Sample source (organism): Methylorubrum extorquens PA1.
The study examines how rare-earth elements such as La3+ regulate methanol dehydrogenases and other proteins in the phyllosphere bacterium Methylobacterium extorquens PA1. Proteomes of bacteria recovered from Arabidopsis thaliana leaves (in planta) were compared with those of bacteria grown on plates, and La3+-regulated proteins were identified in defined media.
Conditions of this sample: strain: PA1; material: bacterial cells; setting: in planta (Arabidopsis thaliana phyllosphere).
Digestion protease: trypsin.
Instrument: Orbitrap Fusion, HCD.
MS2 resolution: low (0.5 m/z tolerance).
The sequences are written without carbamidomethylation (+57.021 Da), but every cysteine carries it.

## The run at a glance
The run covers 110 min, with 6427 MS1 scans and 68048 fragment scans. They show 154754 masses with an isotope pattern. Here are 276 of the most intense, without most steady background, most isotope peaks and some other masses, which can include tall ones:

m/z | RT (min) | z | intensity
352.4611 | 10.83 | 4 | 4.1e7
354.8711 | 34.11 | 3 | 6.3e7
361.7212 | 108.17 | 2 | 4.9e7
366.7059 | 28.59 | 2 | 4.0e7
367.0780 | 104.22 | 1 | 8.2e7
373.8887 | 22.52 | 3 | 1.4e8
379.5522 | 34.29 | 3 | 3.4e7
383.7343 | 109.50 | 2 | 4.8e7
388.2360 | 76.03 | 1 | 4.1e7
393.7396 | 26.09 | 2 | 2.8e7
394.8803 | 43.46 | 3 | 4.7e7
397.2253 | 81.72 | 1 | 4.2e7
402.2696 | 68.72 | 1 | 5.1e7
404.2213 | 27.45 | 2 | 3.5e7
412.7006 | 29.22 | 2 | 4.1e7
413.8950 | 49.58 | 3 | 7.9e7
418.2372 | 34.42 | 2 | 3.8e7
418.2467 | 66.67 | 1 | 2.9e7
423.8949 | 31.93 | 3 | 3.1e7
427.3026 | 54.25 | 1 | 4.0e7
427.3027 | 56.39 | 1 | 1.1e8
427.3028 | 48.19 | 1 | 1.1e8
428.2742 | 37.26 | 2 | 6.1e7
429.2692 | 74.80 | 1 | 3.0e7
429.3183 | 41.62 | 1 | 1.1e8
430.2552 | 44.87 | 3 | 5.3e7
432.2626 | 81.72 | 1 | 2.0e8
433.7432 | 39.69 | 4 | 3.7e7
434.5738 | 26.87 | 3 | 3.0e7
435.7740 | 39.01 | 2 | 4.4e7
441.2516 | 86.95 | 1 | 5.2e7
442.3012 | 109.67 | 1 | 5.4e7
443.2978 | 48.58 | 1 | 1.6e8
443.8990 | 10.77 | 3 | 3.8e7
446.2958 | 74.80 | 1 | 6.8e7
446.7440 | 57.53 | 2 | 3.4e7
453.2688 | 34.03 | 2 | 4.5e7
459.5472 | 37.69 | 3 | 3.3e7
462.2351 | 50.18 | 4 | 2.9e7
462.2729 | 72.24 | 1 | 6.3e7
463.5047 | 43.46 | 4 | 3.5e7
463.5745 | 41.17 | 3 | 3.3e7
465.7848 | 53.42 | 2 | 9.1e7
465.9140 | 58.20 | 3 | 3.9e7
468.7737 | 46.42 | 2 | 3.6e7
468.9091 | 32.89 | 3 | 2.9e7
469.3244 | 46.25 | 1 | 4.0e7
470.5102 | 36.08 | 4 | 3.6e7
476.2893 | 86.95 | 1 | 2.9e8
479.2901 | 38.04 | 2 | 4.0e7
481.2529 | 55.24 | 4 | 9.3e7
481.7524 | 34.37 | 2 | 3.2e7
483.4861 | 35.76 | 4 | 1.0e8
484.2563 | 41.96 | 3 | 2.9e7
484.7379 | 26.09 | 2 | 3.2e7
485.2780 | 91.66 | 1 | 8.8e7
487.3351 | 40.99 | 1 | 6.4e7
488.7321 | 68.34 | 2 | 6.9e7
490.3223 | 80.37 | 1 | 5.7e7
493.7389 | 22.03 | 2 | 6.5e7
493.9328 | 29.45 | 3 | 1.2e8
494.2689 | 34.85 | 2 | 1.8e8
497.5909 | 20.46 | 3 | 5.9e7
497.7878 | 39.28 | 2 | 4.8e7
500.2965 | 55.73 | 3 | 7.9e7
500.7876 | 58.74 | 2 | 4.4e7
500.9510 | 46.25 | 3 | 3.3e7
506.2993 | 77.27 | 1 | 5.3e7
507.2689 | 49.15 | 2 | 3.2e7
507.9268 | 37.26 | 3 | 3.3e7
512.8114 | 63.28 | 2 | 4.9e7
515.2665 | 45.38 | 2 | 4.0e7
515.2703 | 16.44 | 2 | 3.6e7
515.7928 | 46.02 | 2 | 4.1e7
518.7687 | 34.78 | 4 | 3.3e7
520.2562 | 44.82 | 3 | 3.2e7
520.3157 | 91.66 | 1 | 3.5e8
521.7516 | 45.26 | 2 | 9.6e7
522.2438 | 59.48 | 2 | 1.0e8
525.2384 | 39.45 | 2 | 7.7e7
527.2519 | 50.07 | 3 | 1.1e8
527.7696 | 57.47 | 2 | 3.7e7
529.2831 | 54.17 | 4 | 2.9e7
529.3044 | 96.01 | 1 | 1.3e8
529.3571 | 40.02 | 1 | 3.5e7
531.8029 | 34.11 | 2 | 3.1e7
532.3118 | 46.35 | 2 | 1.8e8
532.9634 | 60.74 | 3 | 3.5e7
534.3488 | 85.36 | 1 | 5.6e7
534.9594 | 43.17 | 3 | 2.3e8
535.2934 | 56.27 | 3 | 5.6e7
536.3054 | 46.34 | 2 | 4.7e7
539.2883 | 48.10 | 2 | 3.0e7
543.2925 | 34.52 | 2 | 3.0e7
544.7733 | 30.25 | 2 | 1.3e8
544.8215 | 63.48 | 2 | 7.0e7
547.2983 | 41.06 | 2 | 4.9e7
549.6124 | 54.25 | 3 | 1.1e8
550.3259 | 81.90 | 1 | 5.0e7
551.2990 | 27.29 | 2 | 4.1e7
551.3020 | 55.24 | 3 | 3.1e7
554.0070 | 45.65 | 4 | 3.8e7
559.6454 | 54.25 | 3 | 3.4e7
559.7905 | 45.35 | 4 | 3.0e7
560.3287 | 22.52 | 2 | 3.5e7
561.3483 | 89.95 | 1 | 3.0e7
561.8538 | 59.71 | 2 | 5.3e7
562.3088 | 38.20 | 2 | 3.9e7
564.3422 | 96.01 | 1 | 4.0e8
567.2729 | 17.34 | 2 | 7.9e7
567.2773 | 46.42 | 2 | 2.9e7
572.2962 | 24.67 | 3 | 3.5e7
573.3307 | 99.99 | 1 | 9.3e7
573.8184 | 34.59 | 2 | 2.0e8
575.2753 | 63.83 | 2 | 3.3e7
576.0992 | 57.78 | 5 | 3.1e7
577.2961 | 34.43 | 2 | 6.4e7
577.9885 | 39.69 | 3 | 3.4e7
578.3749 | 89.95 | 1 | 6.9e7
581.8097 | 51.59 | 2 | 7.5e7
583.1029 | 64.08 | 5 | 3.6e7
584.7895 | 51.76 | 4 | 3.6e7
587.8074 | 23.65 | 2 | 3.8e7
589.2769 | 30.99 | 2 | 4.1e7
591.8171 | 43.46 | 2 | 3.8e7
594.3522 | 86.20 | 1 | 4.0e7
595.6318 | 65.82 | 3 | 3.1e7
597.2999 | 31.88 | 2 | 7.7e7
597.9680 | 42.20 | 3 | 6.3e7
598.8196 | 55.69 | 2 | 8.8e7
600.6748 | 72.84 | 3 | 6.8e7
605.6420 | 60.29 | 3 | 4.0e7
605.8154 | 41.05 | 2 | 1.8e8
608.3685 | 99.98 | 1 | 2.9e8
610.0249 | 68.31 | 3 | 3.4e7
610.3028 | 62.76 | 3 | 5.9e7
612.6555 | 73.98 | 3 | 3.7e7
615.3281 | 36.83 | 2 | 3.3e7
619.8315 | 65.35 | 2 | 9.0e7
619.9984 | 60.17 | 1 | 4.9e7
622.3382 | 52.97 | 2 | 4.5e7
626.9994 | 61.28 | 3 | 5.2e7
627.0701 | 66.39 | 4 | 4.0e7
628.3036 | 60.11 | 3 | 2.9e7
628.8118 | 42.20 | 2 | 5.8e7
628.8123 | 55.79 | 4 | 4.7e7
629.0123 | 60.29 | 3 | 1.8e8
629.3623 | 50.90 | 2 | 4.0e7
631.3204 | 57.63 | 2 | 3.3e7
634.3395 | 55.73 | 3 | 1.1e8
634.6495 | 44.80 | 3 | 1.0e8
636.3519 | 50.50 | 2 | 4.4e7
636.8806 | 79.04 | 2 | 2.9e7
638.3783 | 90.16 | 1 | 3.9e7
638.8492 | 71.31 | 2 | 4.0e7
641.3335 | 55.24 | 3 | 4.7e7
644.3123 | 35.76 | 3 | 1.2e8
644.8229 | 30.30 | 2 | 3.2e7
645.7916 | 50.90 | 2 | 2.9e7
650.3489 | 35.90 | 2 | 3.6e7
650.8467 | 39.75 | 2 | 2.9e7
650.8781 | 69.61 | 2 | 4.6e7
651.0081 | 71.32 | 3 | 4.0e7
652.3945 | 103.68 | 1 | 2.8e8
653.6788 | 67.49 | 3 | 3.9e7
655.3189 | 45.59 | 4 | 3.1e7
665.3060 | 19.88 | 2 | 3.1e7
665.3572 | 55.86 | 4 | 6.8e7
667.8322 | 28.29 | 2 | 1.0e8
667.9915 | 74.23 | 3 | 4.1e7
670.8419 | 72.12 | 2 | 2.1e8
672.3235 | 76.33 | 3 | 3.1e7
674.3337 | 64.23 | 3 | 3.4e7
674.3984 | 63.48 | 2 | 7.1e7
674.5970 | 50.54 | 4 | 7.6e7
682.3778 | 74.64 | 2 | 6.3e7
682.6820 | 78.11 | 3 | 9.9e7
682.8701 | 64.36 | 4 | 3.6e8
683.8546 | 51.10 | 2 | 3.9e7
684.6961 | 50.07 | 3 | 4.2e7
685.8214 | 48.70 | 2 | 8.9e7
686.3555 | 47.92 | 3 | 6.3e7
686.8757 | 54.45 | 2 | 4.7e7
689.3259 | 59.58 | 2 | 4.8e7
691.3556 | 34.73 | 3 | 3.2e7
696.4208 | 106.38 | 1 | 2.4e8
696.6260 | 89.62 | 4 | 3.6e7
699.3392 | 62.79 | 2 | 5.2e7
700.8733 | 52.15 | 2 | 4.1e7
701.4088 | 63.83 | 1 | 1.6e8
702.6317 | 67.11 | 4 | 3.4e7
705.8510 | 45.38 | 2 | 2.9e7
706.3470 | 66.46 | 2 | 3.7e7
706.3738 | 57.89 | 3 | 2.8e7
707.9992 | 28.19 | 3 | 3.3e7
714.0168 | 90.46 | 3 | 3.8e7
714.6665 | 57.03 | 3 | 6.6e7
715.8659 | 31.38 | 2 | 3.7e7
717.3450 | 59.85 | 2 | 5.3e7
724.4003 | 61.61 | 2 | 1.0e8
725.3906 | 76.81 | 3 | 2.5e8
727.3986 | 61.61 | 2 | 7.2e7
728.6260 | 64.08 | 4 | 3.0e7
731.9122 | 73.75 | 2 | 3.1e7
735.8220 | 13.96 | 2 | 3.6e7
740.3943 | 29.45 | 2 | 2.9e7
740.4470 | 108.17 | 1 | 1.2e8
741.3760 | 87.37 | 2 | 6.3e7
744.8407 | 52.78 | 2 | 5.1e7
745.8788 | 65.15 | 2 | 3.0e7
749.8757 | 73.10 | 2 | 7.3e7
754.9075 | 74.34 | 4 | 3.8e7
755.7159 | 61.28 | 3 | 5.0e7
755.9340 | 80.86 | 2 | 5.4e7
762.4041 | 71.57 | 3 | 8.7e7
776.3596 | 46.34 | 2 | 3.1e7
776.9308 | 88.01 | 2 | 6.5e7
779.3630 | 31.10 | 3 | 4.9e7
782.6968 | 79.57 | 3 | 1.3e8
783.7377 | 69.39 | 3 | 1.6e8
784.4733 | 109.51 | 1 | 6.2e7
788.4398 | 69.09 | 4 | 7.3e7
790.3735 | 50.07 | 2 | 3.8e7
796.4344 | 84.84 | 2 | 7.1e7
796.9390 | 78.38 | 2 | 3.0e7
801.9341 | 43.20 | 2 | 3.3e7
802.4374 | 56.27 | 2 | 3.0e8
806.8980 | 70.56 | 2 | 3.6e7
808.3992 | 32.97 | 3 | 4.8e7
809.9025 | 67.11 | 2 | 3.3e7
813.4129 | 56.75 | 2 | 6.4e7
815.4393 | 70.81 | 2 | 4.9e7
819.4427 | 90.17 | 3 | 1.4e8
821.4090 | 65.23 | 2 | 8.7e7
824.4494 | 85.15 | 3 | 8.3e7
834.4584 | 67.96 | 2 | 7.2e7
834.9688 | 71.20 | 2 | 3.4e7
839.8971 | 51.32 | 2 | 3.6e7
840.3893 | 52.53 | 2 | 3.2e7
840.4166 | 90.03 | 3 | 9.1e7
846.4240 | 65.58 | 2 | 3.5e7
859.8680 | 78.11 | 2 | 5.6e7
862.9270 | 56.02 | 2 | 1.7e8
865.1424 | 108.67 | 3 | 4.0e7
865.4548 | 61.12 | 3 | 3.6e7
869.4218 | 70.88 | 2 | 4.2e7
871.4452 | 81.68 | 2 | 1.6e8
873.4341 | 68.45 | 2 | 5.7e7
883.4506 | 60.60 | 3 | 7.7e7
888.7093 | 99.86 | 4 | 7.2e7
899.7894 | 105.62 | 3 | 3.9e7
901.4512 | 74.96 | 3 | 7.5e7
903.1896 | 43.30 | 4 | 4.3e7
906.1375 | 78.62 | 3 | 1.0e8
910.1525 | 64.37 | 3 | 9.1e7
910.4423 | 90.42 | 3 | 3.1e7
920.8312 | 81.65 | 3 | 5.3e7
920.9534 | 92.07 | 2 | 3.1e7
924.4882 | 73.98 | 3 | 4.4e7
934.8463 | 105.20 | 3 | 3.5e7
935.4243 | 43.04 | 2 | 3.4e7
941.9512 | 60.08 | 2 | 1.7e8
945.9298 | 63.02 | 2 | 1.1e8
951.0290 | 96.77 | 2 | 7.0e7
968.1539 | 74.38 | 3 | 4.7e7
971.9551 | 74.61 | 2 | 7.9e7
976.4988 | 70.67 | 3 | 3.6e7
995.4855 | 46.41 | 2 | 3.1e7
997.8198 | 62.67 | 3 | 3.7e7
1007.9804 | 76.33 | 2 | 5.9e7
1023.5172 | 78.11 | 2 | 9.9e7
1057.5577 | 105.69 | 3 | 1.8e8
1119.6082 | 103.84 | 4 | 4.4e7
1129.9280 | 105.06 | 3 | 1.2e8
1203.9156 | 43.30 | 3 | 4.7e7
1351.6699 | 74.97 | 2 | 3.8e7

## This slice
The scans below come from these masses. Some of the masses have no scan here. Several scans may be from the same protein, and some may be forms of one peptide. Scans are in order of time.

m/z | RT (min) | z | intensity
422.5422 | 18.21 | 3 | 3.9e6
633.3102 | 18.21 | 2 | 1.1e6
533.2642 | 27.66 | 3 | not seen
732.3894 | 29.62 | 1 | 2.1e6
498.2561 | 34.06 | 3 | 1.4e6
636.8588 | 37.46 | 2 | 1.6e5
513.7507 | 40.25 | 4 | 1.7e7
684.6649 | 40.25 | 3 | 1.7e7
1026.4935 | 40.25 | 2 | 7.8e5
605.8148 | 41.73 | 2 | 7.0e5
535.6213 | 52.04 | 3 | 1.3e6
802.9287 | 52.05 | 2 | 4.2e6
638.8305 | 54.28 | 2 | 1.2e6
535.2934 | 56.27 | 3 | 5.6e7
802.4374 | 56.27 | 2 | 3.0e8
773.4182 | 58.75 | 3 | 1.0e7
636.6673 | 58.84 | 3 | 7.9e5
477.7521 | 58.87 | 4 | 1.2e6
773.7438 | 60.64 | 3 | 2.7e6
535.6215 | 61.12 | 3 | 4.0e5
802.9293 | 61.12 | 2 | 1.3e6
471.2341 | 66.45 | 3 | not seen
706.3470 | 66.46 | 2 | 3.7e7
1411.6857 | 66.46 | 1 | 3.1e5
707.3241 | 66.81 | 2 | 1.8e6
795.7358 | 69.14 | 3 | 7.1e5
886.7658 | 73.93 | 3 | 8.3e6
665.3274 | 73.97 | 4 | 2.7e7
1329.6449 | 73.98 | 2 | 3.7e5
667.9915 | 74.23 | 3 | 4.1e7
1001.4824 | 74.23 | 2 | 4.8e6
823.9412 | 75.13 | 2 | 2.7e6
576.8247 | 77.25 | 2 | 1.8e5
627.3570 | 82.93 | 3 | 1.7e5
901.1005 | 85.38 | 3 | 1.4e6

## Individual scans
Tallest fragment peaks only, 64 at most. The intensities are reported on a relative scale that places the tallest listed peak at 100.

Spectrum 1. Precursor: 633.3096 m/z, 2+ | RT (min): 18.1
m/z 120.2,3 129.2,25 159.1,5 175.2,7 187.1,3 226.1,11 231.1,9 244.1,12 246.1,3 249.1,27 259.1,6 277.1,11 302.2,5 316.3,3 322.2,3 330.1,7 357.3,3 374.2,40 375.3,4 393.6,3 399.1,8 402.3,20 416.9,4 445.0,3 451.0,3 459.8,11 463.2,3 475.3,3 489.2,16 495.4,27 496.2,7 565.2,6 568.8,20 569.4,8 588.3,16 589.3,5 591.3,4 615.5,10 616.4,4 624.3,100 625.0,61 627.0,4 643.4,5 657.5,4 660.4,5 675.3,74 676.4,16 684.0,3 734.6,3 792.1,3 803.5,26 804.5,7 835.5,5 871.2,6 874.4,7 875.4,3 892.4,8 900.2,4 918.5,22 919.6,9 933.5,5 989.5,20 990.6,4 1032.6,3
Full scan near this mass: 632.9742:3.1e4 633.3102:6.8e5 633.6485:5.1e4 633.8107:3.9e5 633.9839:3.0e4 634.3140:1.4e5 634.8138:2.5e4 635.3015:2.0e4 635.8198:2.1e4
Interpreted peaks: 175.2 = y1 | 246.1 = y2 | 374.2 = y3 | 489.2 = y4 | 588.3 = y5 | 675.3 = y6 | 803.5 = y7 | 402.3 = y7 2+ | 918.5 = y8 | 459.8 = y8 2+ | 989.5 = y9 | 495.4 = y9 2+ | 568.8 = y10 2+ | 277.1 = b2 | 463.2 = b4 | 591.3 = b5 | 892.4 = b8 | 357.3 = y3-NH3 | 259.1 = b2-H2O | 330.1 = b3-H2O | 660.4 = b6-H2O | 874.4 = b8-H2O | 249.1 = a2 | 624.3 = parent-H2O 2+ | 120.2 = immonium F | 375.3 = y3 isotope | 589.3 = y5 isotope | 676.4 = y6 isotope | 804.5 = y7 isotope | 919.6 = y8 isotope | 990.6 = y9 isotope
Sequences that fit:
1. EFADKSVDQAR, 0.99

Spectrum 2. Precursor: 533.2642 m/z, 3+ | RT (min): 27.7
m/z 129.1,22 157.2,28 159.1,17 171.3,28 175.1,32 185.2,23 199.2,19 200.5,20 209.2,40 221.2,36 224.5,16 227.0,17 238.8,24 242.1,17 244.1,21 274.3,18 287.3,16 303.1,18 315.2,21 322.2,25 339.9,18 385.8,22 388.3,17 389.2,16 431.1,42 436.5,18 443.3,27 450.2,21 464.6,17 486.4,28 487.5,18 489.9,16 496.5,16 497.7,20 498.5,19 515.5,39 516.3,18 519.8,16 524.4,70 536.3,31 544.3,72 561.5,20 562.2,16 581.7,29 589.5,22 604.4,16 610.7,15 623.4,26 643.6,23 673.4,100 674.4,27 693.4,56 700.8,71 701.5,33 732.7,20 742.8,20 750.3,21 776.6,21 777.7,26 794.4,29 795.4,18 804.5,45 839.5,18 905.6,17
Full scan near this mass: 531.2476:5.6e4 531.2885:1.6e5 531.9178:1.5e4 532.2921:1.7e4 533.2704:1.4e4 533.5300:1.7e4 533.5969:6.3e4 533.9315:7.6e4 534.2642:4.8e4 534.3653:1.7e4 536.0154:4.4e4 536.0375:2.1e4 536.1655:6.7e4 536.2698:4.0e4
Interpreted peaks: 175.1 = y1 | 303.1 = y2 | 431.1 = y3 | 544.3 = y4 | 673.4 = y5 | 804.5 = y6 | 905.6 = y7 | 209.2 = b2 | 322.2 = b3 | 450.2 = b4 | 693.4 = b6 | 794.4 = b7 | 157.2 = y1-H2O | 674.4 = y5 isotope | 795.4 = b7 isotope
Sequences that fit:
1. AHLQDQTMEIQQR, 0.99

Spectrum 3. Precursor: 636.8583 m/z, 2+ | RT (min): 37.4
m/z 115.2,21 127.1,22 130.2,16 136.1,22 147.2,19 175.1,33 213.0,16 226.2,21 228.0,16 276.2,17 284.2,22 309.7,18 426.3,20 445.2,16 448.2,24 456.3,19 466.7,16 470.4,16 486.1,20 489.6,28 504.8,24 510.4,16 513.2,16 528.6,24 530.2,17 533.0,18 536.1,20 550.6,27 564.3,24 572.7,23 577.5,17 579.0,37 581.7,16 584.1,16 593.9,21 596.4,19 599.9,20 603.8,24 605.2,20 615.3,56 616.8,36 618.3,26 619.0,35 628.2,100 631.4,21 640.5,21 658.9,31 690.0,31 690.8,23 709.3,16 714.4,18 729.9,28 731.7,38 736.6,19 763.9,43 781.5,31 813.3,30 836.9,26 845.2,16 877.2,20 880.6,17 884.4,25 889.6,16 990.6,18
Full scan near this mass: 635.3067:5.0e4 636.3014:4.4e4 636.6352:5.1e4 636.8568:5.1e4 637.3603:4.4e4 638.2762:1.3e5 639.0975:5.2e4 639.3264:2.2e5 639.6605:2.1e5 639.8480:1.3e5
Interpreted peaks: -
Sequences that fit: unassigned

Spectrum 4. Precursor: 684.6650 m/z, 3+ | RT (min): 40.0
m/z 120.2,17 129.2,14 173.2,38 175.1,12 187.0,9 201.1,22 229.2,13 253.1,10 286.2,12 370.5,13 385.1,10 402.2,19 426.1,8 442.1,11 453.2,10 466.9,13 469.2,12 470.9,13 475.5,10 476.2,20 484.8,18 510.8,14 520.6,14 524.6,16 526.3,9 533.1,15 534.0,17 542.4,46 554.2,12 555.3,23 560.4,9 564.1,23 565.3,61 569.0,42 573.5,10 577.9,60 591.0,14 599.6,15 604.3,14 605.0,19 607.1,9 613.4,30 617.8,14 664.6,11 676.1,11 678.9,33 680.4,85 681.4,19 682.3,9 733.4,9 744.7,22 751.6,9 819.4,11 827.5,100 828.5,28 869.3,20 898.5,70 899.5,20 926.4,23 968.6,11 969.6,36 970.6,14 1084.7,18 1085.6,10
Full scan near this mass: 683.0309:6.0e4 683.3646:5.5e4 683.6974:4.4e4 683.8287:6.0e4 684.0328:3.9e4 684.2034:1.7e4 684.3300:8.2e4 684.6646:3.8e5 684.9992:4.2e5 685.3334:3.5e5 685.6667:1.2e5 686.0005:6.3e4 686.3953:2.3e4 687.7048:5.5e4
Interpreted peaks: 175.1 = y1 | 402.2 = y3 | 565.3 = y4 | 680.4 = y5 | 827.5 = y6 | 898.5 = y7 | 969.6 = y8 | 1084.7 = y9 | 869.3 = y15 2+ | 926.4 = y16 2+ | 201.1 = b2 | 453.2 = b4 | 554.2 = b5 | 968.6 = b9 | 484.8 = b9 2+ | 542.4 = b10 2+ | 577.9 = b11 2+ | 613.4 = b12 2+ | 744.7 = b14 2+ | 286.2 = y2-NH3 | 569.0 = b11-H2O 2+ | 604.3 = b12-H2O 2+ | 173.2 = a2 | 526.3 = a5 | 678.9 = parent-H2O 3+ | 120.2 = immonium F | 681.4 = y5 isotope | 828.5 = y6 isotope | 899.5 = y7 isotope | 970.6 = y8 isotope | 1085.6 = y9 isotope
Sequences that fit:
1. SLDHTKTNADAAFDYVQR, 0.99

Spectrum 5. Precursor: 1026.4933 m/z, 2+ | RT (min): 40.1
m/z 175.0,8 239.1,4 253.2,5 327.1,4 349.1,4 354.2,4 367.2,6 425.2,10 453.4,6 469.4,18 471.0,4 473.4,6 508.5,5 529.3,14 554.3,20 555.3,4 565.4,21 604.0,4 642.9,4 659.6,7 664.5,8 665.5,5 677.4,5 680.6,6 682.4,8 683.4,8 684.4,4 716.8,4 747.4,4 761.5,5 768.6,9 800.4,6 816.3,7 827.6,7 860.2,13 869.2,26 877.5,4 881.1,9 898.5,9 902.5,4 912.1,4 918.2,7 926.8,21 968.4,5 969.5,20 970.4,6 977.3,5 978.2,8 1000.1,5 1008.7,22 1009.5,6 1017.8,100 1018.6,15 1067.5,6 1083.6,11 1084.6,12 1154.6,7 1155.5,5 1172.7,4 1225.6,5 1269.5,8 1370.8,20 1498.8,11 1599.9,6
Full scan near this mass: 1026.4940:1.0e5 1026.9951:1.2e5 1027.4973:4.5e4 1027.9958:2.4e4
The same neutral mass as scan 4, in a different charge state and at about the same time. Shared peaks include that scan's y4, y5, y6, y7, y8, y9, y15 2+ and y16 2+.
Interpreted peaks: 175.0 = y1 | 565.4 = y4 | 680.6 = y5 | 827.6 = y6 | 898.5 = y7 | 969.5 = y8 | 1084.6 = y9 | 1269.5 = y11 | 1370.8 = y12 | 1498.8 = y13 | 1599.9 = y14 | 800.4 = y14 2+ | 869.2 = y15 2+ | 926.8 = y16 2+ | 453.4 = b4 | 554.3 = b5 | 682.4 = b6 | 968.4 = b9 | 1083.6 = b10 | 1154.6 = b11 | 1225.6 = b12 | 1067.5 = y9-NH3 | 860.2 = y15-H2O 2+ | 664.5 = b6-H2O | 425.2 = a4 | 1017.8 = parent-H2O 2+ | 555.3 = b5 isotope | 970.4 = y8 isotope
Sequences that fit:
1. SLDHTKTNADAAFDYVQR, 0.99

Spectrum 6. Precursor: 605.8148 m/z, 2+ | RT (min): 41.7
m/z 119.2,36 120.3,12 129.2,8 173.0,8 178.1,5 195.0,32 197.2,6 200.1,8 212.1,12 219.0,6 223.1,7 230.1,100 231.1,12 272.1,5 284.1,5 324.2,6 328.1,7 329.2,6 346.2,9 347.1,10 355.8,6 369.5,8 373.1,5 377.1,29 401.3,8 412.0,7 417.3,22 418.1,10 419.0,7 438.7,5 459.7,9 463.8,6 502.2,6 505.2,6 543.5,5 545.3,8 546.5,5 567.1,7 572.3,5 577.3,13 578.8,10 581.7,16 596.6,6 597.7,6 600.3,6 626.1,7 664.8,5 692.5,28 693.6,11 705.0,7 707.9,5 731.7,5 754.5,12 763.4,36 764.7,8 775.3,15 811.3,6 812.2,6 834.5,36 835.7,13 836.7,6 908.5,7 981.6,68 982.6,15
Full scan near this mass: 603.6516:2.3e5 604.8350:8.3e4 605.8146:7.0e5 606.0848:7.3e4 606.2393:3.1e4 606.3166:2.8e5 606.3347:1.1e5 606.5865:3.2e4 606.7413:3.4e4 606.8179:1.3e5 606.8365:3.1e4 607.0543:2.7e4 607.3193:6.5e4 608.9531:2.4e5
Interpreted peaks: 346.2 = y3 | 417.3 = y4 | 545.3 = y5 | 692.5 = y6 | 347.1 = y6 2+ | 763.4 = y7 | 834.5 = y8 | 418.1 = y8 2+ | 981.6 = y9 | 230.1 = b2 | 377.1 = b3 | 129.2 = y1-H2O | 200.1 = y2-H2O | 212.1 = b2-H2O | 502.2 = b5-NH3 | 693.6 = y6 isotope | 835.7 = y8 isotope | 982.6 = y9 isotope
Sequences that fit:
1. TQFAAFQAQAK, 0.99

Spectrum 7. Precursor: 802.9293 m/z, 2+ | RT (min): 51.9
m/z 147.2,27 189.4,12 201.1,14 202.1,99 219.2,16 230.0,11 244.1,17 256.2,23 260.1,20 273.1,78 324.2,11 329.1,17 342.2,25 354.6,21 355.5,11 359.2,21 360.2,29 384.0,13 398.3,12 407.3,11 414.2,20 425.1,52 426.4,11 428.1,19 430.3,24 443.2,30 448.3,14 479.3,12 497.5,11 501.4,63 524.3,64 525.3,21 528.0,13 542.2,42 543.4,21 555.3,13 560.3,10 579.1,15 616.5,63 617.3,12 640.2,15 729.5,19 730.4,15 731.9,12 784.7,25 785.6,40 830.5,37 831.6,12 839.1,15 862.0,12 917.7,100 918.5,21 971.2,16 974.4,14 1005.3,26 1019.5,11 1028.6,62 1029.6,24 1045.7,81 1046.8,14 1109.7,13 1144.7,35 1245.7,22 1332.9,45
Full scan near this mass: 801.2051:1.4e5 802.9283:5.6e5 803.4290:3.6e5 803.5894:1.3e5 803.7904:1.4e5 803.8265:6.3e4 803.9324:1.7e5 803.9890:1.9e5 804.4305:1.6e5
Interpreted peaks: 147.2 = y1 | 260.1 = y2 | 359.2 = y3 | 430.3 = y4 | 501.4 = y5 | 616.5 = y6 | 729.5 = y7 | 830.5 = y8 | 917.7 = y9 | 1045.7 = y10 | 1144.7 = y11 | 1245.7 = y12 | 1332.9 = y13 | 202.1 = b2 | 273.1 = b3 | 360.2 = b4 | 560.3 = b6 | 256.2 = b3-NH3 | 443.2 = b5-H2O | 542.2 = b6-H2O | 342.2 = b4-H2O or y3-NH3 | 617.3 = y6 isotope | 831.6 = y8 isotope | 918.5 = y9 isotope | 1046.8 = y10 isotope
Sequences that fit:
1. NSASTVQSTLN[Deamidated]AAVLK, 0.99

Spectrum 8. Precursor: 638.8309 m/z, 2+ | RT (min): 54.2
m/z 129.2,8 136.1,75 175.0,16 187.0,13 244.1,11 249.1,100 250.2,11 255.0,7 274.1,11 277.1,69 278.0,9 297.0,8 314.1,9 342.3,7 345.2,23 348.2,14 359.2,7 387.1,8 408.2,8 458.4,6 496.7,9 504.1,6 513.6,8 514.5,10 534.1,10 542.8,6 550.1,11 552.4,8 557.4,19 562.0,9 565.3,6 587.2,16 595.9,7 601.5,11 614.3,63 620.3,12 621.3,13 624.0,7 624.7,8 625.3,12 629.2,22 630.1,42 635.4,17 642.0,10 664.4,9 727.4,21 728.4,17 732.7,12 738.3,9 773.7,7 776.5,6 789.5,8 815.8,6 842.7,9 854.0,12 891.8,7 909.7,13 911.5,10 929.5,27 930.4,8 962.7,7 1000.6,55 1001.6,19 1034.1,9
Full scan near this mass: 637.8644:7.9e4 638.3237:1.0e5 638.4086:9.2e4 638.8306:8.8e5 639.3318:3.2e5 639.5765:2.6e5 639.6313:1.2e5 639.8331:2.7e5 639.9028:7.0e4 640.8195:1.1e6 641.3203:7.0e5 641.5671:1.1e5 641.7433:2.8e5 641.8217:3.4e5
Interpreted peaks: 175.0 = y1 | 345.2 = y3 | 614.3 = y6 | 727.4 = y7 | 929.5 = y9 | 1000.6 = y10 | 277.1 = b2 | 348.2 = b3 | 249.1 = a2 | 557.4 = y5 or y11 2+ | 630.1 = parent-H2O 2+ | 930.4 = y9 isotope | 1001.6 = y10 isotope
Sequences that fit:
1. YLASDLGPDGIR, 0.99

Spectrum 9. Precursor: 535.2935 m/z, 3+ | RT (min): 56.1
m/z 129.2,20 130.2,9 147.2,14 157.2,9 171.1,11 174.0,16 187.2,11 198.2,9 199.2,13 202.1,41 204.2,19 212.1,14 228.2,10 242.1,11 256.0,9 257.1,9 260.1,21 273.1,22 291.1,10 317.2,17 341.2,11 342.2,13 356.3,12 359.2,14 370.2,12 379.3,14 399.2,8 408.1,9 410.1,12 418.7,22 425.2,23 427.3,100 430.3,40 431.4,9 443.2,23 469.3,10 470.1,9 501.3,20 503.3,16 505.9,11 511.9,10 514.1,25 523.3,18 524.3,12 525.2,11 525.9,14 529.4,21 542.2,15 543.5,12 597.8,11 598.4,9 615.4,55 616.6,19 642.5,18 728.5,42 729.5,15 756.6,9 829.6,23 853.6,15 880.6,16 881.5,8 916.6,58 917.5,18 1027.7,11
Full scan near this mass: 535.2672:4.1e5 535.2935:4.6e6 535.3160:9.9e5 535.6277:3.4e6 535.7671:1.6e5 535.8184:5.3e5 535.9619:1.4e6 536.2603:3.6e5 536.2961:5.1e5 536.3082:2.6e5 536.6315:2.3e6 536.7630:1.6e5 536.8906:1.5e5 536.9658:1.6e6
Against scan 7, this peptide measures about 0.99 Da lighter. The peaks in common include scan 7's b2, b3, y1, y2, y3, y4 and y5.
Interpreted peaks: 147.2 = y1 | 260.1 = y2 | 359.2 = y3 | 430.3 = y4 | 501.3 = y5 | 615.4 = y6 | 728.5 = y7 | 829.6 = y8 | 916.6 = y9 | 523.3 = y10 2+ | 202.1 = b2 | 273.1 = b3 | 341.2 = y3-H2O | 598.4 = y6-NH3 | 443.2 = b5-H2O | 379.3 = b8-H2O 2+ | 543.5 = b11-H2O 2+ | 174.0 = a2 | 342.2 = b4-H2O or y3-NH3 | 529.4 = parent-H2O 3+ | 431.4 = y4 isotope | 616.6 = y6 isotope | 917.5 = y9 isotope
Sequences that fit:
1. NSASTVQSTLNAAVLK, 0.99

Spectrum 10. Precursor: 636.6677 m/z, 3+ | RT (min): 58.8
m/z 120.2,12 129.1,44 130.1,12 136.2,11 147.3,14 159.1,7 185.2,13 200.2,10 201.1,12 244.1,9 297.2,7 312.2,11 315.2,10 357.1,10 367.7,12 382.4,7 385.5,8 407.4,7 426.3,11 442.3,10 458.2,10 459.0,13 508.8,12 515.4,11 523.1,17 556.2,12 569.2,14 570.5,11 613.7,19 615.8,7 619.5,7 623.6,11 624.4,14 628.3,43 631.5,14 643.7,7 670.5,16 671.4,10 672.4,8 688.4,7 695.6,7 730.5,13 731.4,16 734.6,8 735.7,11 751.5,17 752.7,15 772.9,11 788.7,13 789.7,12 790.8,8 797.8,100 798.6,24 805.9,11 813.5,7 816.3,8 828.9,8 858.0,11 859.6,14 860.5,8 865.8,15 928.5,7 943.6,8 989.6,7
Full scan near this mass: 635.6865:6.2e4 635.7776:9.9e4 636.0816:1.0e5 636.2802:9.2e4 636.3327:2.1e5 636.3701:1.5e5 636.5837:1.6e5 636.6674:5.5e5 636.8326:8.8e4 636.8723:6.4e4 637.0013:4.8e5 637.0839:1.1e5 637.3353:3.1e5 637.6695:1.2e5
Interpreted peaks: 147.3 = y1 | 407.4 = y3 | 312.2 = y5 2+ | 797.8 = y13 2+ | 200.2 = b2 | 315.2 = b3 | 458.2 = b8 2+ | 523.1 = b9 2+ | 129.1 = y1-H2O | 297.2 = b3-H2O | 751.5 = y6 or b13 2+ | 120.2 = immonium F
Sequences that fit:
1. AKDPREAFEIQSEFLK, 0.99

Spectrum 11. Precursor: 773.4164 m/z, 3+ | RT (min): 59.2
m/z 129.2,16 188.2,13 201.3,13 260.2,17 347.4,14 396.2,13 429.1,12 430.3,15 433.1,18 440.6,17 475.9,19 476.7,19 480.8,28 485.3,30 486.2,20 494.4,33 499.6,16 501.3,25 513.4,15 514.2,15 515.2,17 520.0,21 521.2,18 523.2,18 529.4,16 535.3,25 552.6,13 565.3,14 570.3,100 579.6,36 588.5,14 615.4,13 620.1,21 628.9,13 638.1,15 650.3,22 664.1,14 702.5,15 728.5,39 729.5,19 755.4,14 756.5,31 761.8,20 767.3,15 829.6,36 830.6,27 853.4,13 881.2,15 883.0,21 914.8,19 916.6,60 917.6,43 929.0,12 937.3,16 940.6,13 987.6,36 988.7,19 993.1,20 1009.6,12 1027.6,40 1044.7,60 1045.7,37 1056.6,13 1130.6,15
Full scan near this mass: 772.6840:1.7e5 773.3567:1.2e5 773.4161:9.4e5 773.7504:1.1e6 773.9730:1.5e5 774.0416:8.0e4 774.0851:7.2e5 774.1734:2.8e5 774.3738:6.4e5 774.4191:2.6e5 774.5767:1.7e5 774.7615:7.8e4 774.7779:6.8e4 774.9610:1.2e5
Against scan 9, this peptide measures about 714.37 Da heavier. Recurring here: that scan's y2, y4, y5, y6, y7 and y9. Moved by the same mass: scan 9's b3 to 987.6 (b9 here).
Interpreted peaks: 260.2 = y2 | 430.3 = y4 | 501.3 = y5 | 615.4 = y6 | 728.5 = y7 | 916.6 = y9 | 1044.7 = y10 | 937.3 = y18 2+ | 987.6 = b9 | 494.4 = b9 2+ | 588.5 = b11 2+ | 638.1 = b12 2+ | 129.2 = y1-H2O | 1027.6 = y10-NH3 | 429.1 = b4-NH3 | 628.9 = b12-H2O 2+ | 829.6 = y8 or b7 | 1056.6 = b10-H2O or y20-H2O 2+ | 729.5 = y7 isotope | 917.6 = y9 isotope | 988.7 = b9 isotope | 1045.7 = y10 isotope
Sequences that fit:
1. TSEQLRNSASTVQSTLNAAVLK, 0.99

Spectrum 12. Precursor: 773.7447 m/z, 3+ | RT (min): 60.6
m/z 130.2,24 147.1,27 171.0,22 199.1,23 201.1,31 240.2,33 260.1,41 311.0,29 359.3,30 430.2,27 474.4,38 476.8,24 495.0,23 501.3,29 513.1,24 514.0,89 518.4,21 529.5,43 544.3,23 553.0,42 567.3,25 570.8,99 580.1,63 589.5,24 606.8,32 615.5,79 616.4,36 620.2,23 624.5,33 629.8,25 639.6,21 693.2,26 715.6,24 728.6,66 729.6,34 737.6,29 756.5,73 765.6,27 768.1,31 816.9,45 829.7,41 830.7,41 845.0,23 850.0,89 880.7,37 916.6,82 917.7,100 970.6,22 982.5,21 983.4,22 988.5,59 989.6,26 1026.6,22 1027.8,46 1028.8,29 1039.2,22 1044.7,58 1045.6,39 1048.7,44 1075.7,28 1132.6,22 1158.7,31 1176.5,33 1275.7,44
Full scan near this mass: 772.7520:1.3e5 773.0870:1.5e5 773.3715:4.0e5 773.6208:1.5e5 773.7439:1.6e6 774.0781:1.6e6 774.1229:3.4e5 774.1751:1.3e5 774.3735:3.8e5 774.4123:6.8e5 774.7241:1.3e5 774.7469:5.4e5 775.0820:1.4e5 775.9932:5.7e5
Against scan 11, this peptide measures about 0.98 Da heavier. Shared peaks include that scan's y2, y5, y6, y7, y9 and y10.
Interpreted peaks: 147.1 = y1 | 260.1 = y2 | 359.3 = y3 | 501.3 = y5 | 615.5 = y6 | 728.6 = y7 | 829.7 = y8 | 916.6 = y9 | 1044.7 = y10 | 715.6 = b6 | 988.5 = b9 | 495.0 = b9 2+ | 1176.5 = b11 | 1275.7 = b12 | 130.2 = y1-NH3 | 1026.6 = y10-H2O | 970.6 = b9-H2O | 580.1 = b11-H2O 2+ | 768.1 = parent-H2O 3+ | 616.4 = y6 isotope | 729.6 = y7 isotope | 989.6 = b9 isotope | 1045.6 = y10 isotope
Sequences that fit:
1. TSEQLRN[Deamidated]SASTVQSTLNAAVLK, 0.90
2. TSEQ[Deamidated]LRNSASTVQSTLNAAVLK, 0.05
The doubt is over which residue is modified.

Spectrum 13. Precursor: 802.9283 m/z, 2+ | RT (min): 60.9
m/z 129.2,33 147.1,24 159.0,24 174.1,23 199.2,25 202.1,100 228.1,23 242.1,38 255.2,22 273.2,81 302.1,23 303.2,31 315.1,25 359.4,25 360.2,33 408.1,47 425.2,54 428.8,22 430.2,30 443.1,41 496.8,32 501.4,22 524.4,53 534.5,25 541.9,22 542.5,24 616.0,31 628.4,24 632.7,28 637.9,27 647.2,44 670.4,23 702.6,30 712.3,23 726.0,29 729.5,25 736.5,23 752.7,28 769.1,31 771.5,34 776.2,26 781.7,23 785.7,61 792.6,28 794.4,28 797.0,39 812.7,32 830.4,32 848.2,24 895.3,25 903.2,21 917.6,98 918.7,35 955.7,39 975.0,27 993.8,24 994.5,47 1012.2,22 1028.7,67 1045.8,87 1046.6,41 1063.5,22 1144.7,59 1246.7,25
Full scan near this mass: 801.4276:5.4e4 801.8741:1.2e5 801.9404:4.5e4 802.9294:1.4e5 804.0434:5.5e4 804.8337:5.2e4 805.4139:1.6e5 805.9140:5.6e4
Same precursor as scan 7, but 9 min later. The peaks in common include scan 7's y1, y3, y5, y7, y8, y9, y10 and y11.
Interpreted peaks: 147.1 = y1 | 359.4 = y3 | 501.4 = y5 | 729.5 = y7 | 830.4 = y8 | 917.6 = y9 | 1045.8 = y10 | 1144.7 = y11 | 702.6 = y14 2+ | 202.1 = b2 | 273.2 = b3 | 360.2 = b4 | 1246.7 = b13 | 129.2 = y1-H2O | 255.2 = b3-H2O | 443.1 = b5-H2O | 670.4 = b7-H2O | 174.1 = a2 | 918.7 = y9 isotope | 1046.6 = y10 isotope
Sequences that fit:
1. NSASTVQSTLN[Deamidated]AAVLK, 0.98

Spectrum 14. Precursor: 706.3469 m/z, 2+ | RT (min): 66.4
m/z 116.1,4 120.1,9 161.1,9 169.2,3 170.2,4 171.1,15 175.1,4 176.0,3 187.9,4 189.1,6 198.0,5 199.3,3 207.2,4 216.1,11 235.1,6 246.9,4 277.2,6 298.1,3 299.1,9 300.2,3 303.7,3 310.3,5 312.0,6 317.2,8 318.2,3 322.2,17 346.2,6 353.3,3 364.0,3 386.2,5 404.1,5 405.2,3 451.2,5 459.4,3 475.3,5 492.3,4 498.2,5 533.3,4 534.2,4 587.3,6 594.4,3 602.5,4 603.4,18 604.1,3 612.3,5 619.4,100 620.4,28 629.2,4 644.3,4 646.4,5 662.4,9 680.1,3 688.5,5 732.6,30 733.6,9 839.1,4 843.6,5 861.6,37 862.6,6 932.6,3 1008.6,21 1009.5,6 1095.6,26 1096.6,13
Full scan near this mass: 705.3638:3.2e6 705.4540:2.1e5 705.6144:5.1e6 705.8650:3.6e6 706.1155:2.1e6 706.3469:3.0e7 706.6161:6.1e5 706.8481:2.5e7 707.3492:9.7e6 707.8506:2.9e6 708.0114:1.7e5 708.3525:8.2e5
Interpreted peaks: 175.1 = y1 | 322.2 = y2 | 451.2 = y3 | 619.4 = y5 | 732.6 = y6 | 861.6 = y7 | 1008.6 = y8 | 1095.6 = y9 | 189.1 = b2 | 317.2 = b3 | 603.4 = y10-H2O 2+ | 171.1 = b2-H2O | 299.1 = b3-H2O | 386.2 = b4-H2O | 533.3 = b5-H2O | 534.2 = b5-NH3 | 662.4 = b6-H2O | 161.1 = a2 | 120.1 = immonium F | 620.4 = y5 isotope | 733.6 = y6 isotope | 862.6 = y7 isotope | 1009.5 = y8 isotope | 1096.6 = y9 isotope
Sequences that fit:
1. STQSFEIPAEFR, 0.99

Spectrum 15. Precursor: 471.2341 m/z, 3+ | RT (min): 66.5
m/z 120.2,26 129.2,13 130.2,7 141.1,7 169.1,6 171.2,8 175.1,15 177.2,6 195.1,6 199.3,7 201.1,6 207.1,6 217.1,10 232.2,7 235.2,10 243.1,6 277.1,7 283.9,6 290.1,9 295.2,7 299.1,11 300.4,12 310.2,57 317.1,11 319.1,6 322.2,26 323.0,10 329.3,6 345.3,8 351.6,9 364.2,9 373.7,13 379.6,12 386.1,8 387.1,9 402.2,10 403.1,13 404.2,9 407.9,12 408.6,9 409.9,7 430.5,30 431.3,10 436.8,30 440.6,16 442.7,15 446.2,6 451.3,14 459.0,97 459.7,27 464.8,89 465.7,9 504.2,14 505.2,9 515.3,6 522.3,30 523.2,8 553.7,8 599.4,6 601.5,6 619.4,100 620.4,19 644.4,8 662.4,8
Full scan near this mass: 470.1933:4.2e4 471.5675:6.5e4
Same neutral mass as scan 14, at another charge and at about the same time. Recurring here: scan 14's b3, y1, y2 and y3.
Interpreted peaks: 175.1 = y1 | 322.2 = y2 | 451.3 = y3 | 522.3 = y4 | 310.2 = y5 2+ | 317.1 = b3 | 504.2 = y4-H2O | 171.2 = b2-H2O | 386.1 = b4-H2O | 387.1 = b4-NH3 | 436.8 = b8-H2O 2+ | 619.4 = y5 or b11 2+ | 120.2 = immonium F
Sequences that fit:
1. STQSFEIPAEFR, 0.99

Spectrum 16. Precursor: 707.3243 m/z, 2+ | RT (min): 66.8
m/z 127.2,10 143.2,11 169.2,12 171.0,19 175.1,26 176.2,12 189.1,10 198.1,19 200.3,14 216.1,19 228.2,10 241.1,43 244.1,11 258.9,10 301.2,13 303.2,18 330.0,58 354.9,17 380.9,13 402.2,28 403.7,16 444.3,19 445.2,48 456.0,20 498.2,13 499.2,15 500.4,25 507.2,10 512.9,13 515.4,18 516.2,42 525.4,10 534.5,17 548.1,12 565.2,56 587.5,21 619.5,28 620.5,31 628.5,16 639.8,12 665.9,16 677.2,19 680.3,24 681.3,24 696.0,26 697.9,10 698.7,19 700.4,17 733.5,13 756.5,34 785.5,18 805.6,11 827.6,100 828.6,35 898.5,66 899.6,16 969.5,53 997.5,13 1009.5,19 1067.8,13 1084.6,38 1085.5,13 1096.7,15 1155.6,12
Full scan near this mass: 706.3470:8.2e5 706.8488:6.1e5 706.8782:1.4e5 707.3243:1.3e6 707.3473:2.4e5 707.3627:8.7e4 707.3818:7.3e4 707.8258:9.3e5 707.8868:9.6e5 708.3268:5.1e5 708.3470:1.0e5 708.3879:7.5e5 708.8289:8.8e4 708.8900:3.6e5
Against scan 5, this peptide measures about 638.34 Da lighter. The peaks in common include scan 5's y1, y4, y5, y6, y7, y8 and y9. Shifted by that mass: that scan's b9 to 330.0 (b3 here), b10 to 445.2 (b4 here), b11 to 516.2 (b5 here).
Interpreted peaks: 175.1 = y1 | 303.2 = y2 | 402.2 = y3 | 565.2 = y4 | 680.3 = y5 | 827.6 = y6 | 898.5 = y7 | 969.5 = y8 | 1084.6 = y9 | 1155.6 = y10 | 258.9 = b2 | 330.0 = b3 | 445.2 = b4 | 516.2 = b5 | 241.1 = b2-H2O | 498.2 = b5-H2O | 499.2 = b5-NH3 | 828.6 = y6 isotope | 899.6 = y7 isotope | 1085.5 = y9 isotope
Sequences that fit:
1. [Carbamyl]-TNADAAFDYVQR, 0.90

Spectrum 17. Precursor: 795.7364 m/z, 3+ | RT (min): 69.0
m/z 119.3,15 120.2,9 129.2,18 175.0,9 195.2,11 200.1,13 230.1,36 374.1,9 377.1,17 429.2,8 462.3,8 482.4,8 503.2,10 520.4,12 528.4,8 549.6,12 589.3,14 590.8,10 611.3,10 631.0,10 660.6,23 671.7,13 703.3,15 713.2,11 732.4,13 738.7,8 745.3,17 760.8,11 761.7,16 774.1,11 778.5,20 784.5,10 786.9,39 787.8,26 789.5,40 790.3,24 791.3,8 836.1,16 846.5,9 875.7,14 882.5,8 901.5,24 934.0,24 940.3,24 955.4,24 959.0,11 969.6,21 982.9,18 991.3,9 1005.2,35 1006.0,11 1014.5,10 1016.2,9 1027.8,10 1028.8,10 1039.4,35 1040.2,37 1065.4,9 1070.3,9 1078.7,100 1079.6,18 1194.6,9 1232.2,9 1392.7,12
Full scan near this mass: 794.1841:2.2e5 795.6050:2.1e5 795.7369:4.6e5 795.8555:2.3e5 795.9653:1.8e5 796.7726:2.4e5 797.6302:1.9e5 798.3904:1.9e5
Against scan 6, the neutral mass is about 1174.57 Da heavier. Recurring here: that scan's b2 and b3. Shifted by that mass, divided by the ion's charge: scan 6's y6 2+ to 934.0 (y18 2+ here), y8 2+ to 1005.2 (y20 2+ here).
Interpreted peaks: 175.0 = y1 | 374.1 = y4 | 589.3 = y6 | 901.5 = y10 | 1392.7 = y14 | 760.8 = y15 2+ | 934.0 = y18 2+ | 969.6 = y19 2+ | 1005.2 = y20 2+ | 1078.7 = y21 2+ | 230.1 = b2 | 377.1 = b3
Sequences that fit:
1. TQFAAFQAQAKEYGALAQSAAGR, 0.99

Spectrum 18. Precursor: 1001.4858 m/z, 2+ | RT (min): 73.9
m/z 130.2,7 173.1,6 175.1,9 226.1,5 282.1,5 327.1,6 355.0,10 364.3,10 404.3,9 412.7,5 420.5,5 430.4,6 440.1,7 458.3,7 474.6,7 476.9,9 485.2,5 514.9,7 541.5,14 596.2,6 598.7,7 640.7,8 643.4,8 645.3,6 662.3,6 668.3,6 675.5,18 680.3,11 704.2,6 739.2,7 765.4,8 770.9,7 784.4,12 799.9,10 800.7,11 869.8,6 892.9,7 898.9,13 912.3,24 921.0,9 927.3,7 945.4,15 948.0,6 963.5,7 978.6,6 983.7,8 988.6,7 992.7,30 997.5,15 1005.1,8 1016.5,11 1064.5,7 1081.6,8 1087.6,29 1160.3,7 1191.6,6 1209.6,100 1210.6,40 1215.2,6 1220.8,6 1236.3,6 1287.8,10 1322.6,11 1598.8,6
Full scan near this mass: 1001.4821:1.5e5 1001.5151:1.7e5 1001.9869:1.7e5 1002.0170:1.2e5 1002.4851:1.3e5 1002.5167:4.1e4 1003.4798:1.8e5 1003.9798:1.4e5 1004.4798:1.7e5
Relative to scan 14, this peptide measures about 590.28 Da heavier. Shifted by that mass: that scan's y1 to 765.4 (y6 here), y2 to 912.3 (y7 here), y5 to 1209.6 (y10 here), y6 to 1322.6 (y11 here), y8 to 1598.8 (y13 here).
Interpreted peaks: 765.4 = y6 | 912.3 = y7 | 1209.6 = y10 | 1322.6 = y11 | 1598.8 = y13 | 799.9 = y13 2+ | 404.3 = b4 | 680.3 = b6 | 130.2 = y1-NH3 | 1191.6 = y10-H2O | 596.2 = y10-H2O 2+ | 662.3 = b6-H2O | 992.7 = parent-H2O 2+ | 1210.6 = y10 isotope
Sequences that fit:
1. STQSFEIPAEFREFADK, 0.90

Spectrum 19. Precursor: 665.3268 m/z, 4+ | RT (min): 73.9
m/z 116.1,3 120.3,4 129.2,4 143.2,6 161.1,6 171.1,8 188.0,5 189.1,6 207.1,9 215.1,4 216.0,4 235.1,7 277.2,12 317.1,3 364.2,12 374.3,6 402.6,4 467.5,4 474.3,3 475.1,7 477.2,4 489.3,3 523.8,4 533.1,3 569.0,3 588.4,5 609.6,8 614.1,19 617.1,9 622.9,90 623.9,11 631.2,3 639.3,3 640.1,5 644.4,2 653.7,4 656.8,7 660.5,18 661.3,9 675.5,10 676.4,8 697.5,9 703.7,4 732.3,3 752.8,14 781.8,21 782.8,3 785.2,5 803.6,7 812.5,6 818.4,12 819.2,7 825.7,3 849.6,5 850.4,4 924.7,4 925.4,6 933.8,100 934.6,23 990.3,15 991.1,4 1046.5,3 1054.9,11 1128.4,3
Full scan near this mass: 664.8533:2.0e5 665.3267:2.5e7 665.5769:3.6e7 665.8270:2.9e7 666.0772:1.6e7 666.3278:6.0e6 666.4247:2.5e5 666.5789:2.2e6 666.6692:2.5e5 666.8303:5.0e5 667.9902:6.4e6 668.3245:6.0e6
Against scan 1, the neutral mass is about 1392.67 Da heavier. Recurring here: that scan's y3, y4, y5, y6 and y7.
Interpreted peaks: 374.3 = y3 | 489.3 = y4 | 588.4 = y5 | 675.5 = y6 | 803.6 = y7 | 849.6 = y14 2+ | 933.8 = y16 2+ | 622.9 = y16 3+ | 990.3 = y17 2+ | 660.5 = y17 3+ | 1054.9 = y18 2+ | 1128.4 = y19 2+ | 189.1 = b2 | 317.1 = b3 | 697.5 = b12 2+ | 171.1 = b2-H2O | 161.1 = a2 | 752.8 = b13-H2O 2+ or y19 3+
Sequences that fit:
1. STQSFEIPAEFREFADKSVDQAR, 0.99

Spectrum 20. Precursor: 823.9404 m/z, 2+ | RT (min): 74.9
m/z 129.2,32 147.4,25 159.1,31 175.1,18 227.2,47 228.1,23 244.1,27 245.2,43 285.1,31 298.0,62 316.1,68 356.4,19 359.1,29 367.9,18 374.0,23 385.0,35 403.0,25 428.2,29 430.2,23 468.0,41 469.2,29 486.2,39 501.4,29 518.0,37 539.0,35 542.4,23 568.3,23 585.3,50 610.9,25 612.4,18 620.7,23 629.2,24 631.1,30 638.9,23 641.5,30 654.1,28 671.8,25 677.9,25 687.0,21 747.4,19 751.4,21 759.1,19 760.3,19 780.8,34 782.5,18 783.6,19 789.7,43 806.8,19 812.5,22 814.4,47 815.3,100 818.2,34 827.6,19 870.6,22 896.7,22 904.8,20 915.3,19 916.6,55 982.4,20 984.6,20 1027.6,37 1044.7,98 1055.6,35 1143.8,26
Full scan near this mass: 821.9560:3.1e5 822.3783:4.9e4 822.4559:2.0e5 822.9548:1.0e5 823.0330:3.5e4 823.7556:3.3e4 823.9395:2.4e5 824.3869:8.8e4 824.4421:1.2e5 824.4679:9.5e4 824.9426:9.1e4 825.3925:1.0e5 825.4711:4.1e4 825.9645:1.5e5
Against scan 9, the neutral mass is about 43.01 Da heavier. The peaks in common include that scan's y1, y3, y4, y5 and y9. Shifted by that mass: that scan's b2 to 245.2, b3 to 316.1.
Interpreted peaks: 147.4 = y1 | 359.1 = y3 | 430.2 = y4 | 501.4 = y5 | 916.6 = y9 | 1044.7 = y10 | 1143.8 = y11 | 245.2 = b2 | 316.1 = b3 | 403.0 = b4 | 818.2 = b8 | 129.2 = y1-H2O | 812.5 = y8-NH3 | 227.2 = b2-H2O | 298.0 = b3-H2O | 486.2 = b5-H2O | 585.3 = b6-H2O | 815.3 = parent-H2O 2+
Sequences that fit:
1. [Carbamyl]-NSASTVQSTLNAAVLK, 0.90

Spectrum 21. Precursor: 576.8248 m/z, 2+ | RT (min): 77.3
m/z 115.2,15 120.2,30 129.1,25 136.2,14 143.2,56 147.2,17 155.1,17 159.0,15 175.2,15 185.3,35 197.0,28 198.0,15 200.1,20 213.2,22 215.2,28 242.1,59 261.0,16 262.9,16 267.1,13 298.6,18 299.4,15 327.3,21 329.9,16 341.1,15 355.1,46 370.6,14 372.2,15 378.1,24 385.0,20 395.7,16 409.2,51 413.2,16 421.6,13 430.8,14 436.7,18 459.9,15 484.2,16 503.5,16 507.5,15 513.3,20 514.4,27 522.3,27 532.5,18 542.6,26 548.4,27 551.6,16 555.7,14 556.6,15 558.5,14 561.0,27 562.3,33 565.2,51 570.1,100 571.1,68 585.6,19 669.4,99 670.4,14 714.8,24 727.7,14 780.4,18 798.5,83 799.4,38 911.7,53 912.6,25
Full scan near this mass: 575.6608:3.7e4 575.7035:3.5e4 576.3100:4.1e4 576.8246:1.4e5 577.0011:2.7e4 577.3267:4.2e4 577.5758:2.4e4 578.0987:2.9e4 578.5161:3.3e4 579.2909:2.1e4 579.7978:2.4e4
Interpreted peaks: 175.2 = y1 | 409.2 = y3 | 522.3 = y4 | 669.4 = y5 | 798.5 = y6 | 911.7 = y7 | 143.2 = b2 | 242.1 = b3 | 355.1 = b4 | 484.2 = b5 | 115.2 = a2 | 327.3 = a4 | 120.2 = immonium F | 136.2 = immonium Y | 670.4 = y5 isotope | 799.4 = y6 isotope | 912.6 = y7 isotope
Sequences that fit:
1. AAVLEFLYAR, 0.99

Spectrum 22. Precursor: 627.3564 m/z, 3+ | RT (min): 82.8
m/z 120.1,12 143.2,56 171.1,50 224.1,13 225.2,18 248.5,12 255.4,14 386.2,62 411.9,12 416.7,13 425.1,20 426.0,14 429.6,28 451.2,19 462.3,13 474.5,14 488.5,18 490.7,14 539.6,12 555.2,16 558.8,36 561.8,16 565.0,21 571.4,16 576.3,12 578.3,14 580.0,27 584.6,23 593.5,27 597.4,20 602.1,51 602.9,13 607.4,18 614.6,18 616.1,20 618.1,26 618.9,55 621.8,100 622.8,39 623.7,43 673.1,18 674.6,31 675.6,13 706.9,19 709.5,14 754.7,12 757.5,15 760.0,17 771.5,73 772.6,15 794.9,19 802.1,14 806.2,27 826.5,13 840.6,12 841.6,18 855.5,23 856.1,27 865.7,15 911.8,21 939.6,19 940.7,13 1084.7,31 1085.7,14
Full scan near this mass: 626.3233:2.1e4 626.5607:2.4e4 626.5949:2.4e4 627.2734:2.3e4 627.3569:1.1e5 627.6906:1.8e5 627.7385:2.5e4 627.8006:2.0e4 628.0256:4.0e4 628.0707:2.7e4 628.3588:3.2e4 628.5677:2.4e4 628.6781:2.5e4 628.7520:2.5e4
Interpreted peaks: 488.5 = y4 | 674.6 = y5 | 771.5 = y6 | 386.2 = y6 2+ | 1084.7 = y9 | 806.2 = y13 2+ | 855.5 = y14 2+ | 171.1 = b2 | 143.2 = a2 | 621.8 = parent-H2O 3+ | 120.1 = immonium F | 675.6 = y5 isotope | 772.6 = y6 isotope | 1085.7 = y9 isotope
Sequences that fit:
1. AVVFQNHSLLPWLTVR, 0.80

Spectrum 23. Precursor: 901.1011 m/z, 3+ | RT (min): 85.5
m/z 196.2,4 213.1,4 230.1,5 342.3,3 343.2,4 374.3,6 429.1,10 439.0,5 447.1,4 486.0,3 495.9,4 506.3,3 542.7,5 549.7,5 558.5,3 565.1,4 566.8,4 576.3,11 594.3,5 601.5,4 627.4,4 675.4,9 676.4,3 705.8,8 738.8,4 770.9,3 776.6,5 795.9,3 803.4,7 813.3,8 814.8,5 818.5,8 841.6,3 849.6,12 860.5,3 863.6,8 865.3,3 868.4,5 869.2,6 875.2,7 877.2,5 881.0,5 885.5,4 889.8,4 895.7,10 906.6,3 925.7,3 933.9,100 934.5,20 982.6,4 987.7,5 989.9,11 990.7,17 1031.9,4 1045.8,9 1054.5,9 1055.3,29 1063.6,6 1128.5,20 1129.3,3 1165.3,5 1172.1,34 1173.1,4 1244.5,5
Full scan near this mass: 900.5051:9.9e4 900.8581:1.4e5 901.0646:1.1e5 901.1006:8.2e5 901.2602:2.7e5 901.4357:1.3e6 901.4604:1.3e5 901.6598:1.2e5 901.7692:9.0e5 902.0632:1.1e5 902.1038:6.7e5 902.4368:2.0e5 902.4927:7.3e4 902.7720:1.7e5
Interpreted peaks: 374.3 = y3 | 675.4 = y6 | 803.4 = y7 | 849.6 = y14 2+ | 933.9 = y16 2+ | 1054.5 = y18 2+ | 1128.5 = y19 2+ | 594.3 = b5 | 705.8 = b18 3+ | 1045.8 = y18-H2O 2+ | 343.2 = b3-NH3 | 429.1 = b4-H2O | 576.3 = b5-H2O | 989.9 = y17 2+ or y9 | 676.4 = y6 isotope
Sequences that fit:
1. [Carbamyl]-STQSFEIPAEFREFADKSVDQAR, 0.35

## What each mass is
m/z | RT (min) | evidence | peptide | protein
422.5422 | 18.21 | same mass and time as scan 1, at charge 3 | EFADKSVDQAR | Phasin (A0AAX3WLM2)
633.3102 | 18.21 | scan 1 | EFADKSVDQAR | Phasin (A0AAX3WLM2)
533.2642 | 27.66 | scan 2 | AHLQDQTMEIQQR | ntrCD
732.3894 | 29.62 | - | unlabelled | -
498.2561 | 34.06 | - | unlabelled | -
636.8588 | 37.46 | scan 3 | unlabelled | -
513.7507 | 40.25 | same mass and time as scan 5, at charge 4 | SLDHTKTNADAAFDYVQR | Phasin (A0AAX3WLM2)
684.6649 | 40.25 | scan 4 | SLDHTKTNADAAFDYVQR | Phasin (A0AAX3WLM2)
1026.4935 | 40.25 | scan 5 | SLDHTKTNADAAFDYVQR | Phasin (A0AAX3WLM2)
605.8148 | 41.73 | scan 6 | TQFAAFQAQAK | Phasin (A0AAX3WLM2)
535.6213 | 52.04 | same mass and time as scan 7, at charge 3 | NSASTVQSTLN[Deamidated]AAVLK | Phasin (A0AAX3WLM2)
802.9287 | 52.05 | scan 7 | NSASTVQSTLN[Deamidated]AAVLK | Phasin (A0AAX3WLM2)
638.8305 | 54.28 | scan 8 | YLASDLGPDGIR | fabI
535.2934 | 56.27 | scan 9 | NSASTVQSTLNAAVLK | Phasin (A0AAX3WLM2)
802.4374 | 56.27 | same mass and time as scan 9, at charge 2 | NSASTVQSTLNAAVLK | Phasin (A0AAX3WLM2)
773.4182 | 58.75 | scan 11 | TSEQLRNSASTVQSTLNAAVLK | Phasin (A0AAX3WLM2)
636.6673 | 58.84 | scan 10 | AKDPREAFEIQSEFLK | Phasin (A0AAX3WLM2)
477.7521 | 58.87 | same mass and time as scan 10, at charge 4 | AKDPREAFEIQSEFLK | Phasin (A0AAX3WLM2)
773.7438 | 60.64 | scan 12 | TSEQLRN[Deamidated]SASTVQSTLNAAVLK (site uncertain) | Phasin (A0AAX3WLM2)
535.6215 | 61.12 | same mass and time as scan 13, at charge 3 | NSASTVQSTLN[Deamidated]AAVLK | Phasin (A0AAX3WLM2)
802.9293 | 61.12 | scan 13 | NSASTVQSTLN[Deamidated]AAVLK | Phasin (A0AAX3WLM2)
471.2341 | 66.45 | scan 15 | STQSFEIPAEFR | Phasin (A0AAX3WLM2)
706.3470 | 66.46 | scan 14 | STQSFEIPAEFR | Phasin (A0AAX3WLM2)
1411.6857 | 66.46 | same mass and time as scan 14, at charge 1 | STQSFEIPAEFR | Phasin (A0AAX3WLM2)
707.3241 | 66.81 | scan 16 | [Carbamyl]-TNADAAFDYVQR | Phasin (A0AAX3WLM2)
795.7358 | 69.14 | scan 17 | TQFAAFQAQAKEYGALAQSAAGR | Phasin (A0AAX3WLM2)
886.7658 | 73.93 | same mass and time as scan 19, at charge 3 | STQSFEIPAEFREFADKSVDQAR | Phasin (A0AAX3WLM2)
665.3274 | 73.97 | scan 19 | STQSFEIPAEFREFADKSVDQAR | Phasin (A0AAX3WLM2)
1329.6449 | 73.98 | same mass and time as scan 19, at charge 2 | STQSFEIPAEFREFADKSVDQAR | Phasin (A0AAX3WLM2)
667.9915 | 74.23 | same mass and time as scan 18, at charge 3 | STQSFEIPAEFREFADK | Phasin (A0AAX3WLM2)
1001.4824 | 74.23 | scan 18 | STQSFEIPAEFREFADK | Phasin (A0AAX3WLM2)
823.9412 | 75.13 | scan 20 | [Carbamyl]-NSASTVQSTLNAAVLK | Phasin (A0AAX3WLM2)
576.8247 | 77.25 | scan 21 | AAVLEFLYAR | ntrCD
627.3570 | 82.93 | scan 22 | AVVFQNHSLLPWLTVR (uncertain) | ntrCD, if the peptide is right
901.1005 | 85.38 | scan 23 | [Carbamyl]-STQSFEIPAEFREFADKSVDQAR (only a guess) | Phasin (A0AAX3WLM2), if the peptide is right

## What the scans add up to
- Scans 1, 4, 5, 6, 7, 9, 10, 11, 12, 13, 14, 15, 16, 17, 18, 19 and 20: 11 peptides of Phasin (KEC54_12575, A0AAX3WLM2, Methylorubrum extorquens). These scans cover residues 2-24, 37-76 and 80-118 of its 118 residues. Scan 23 may belong here too.
- Scans 2 and 21: 2 peptides of ABC transporter ATP-binding protein (ntrCD, A0A1S1P565, Methylorubrum extorquens). These scans cover residues 174-186 and 247-256 of its 264 residues. Scan 22 may belong here too.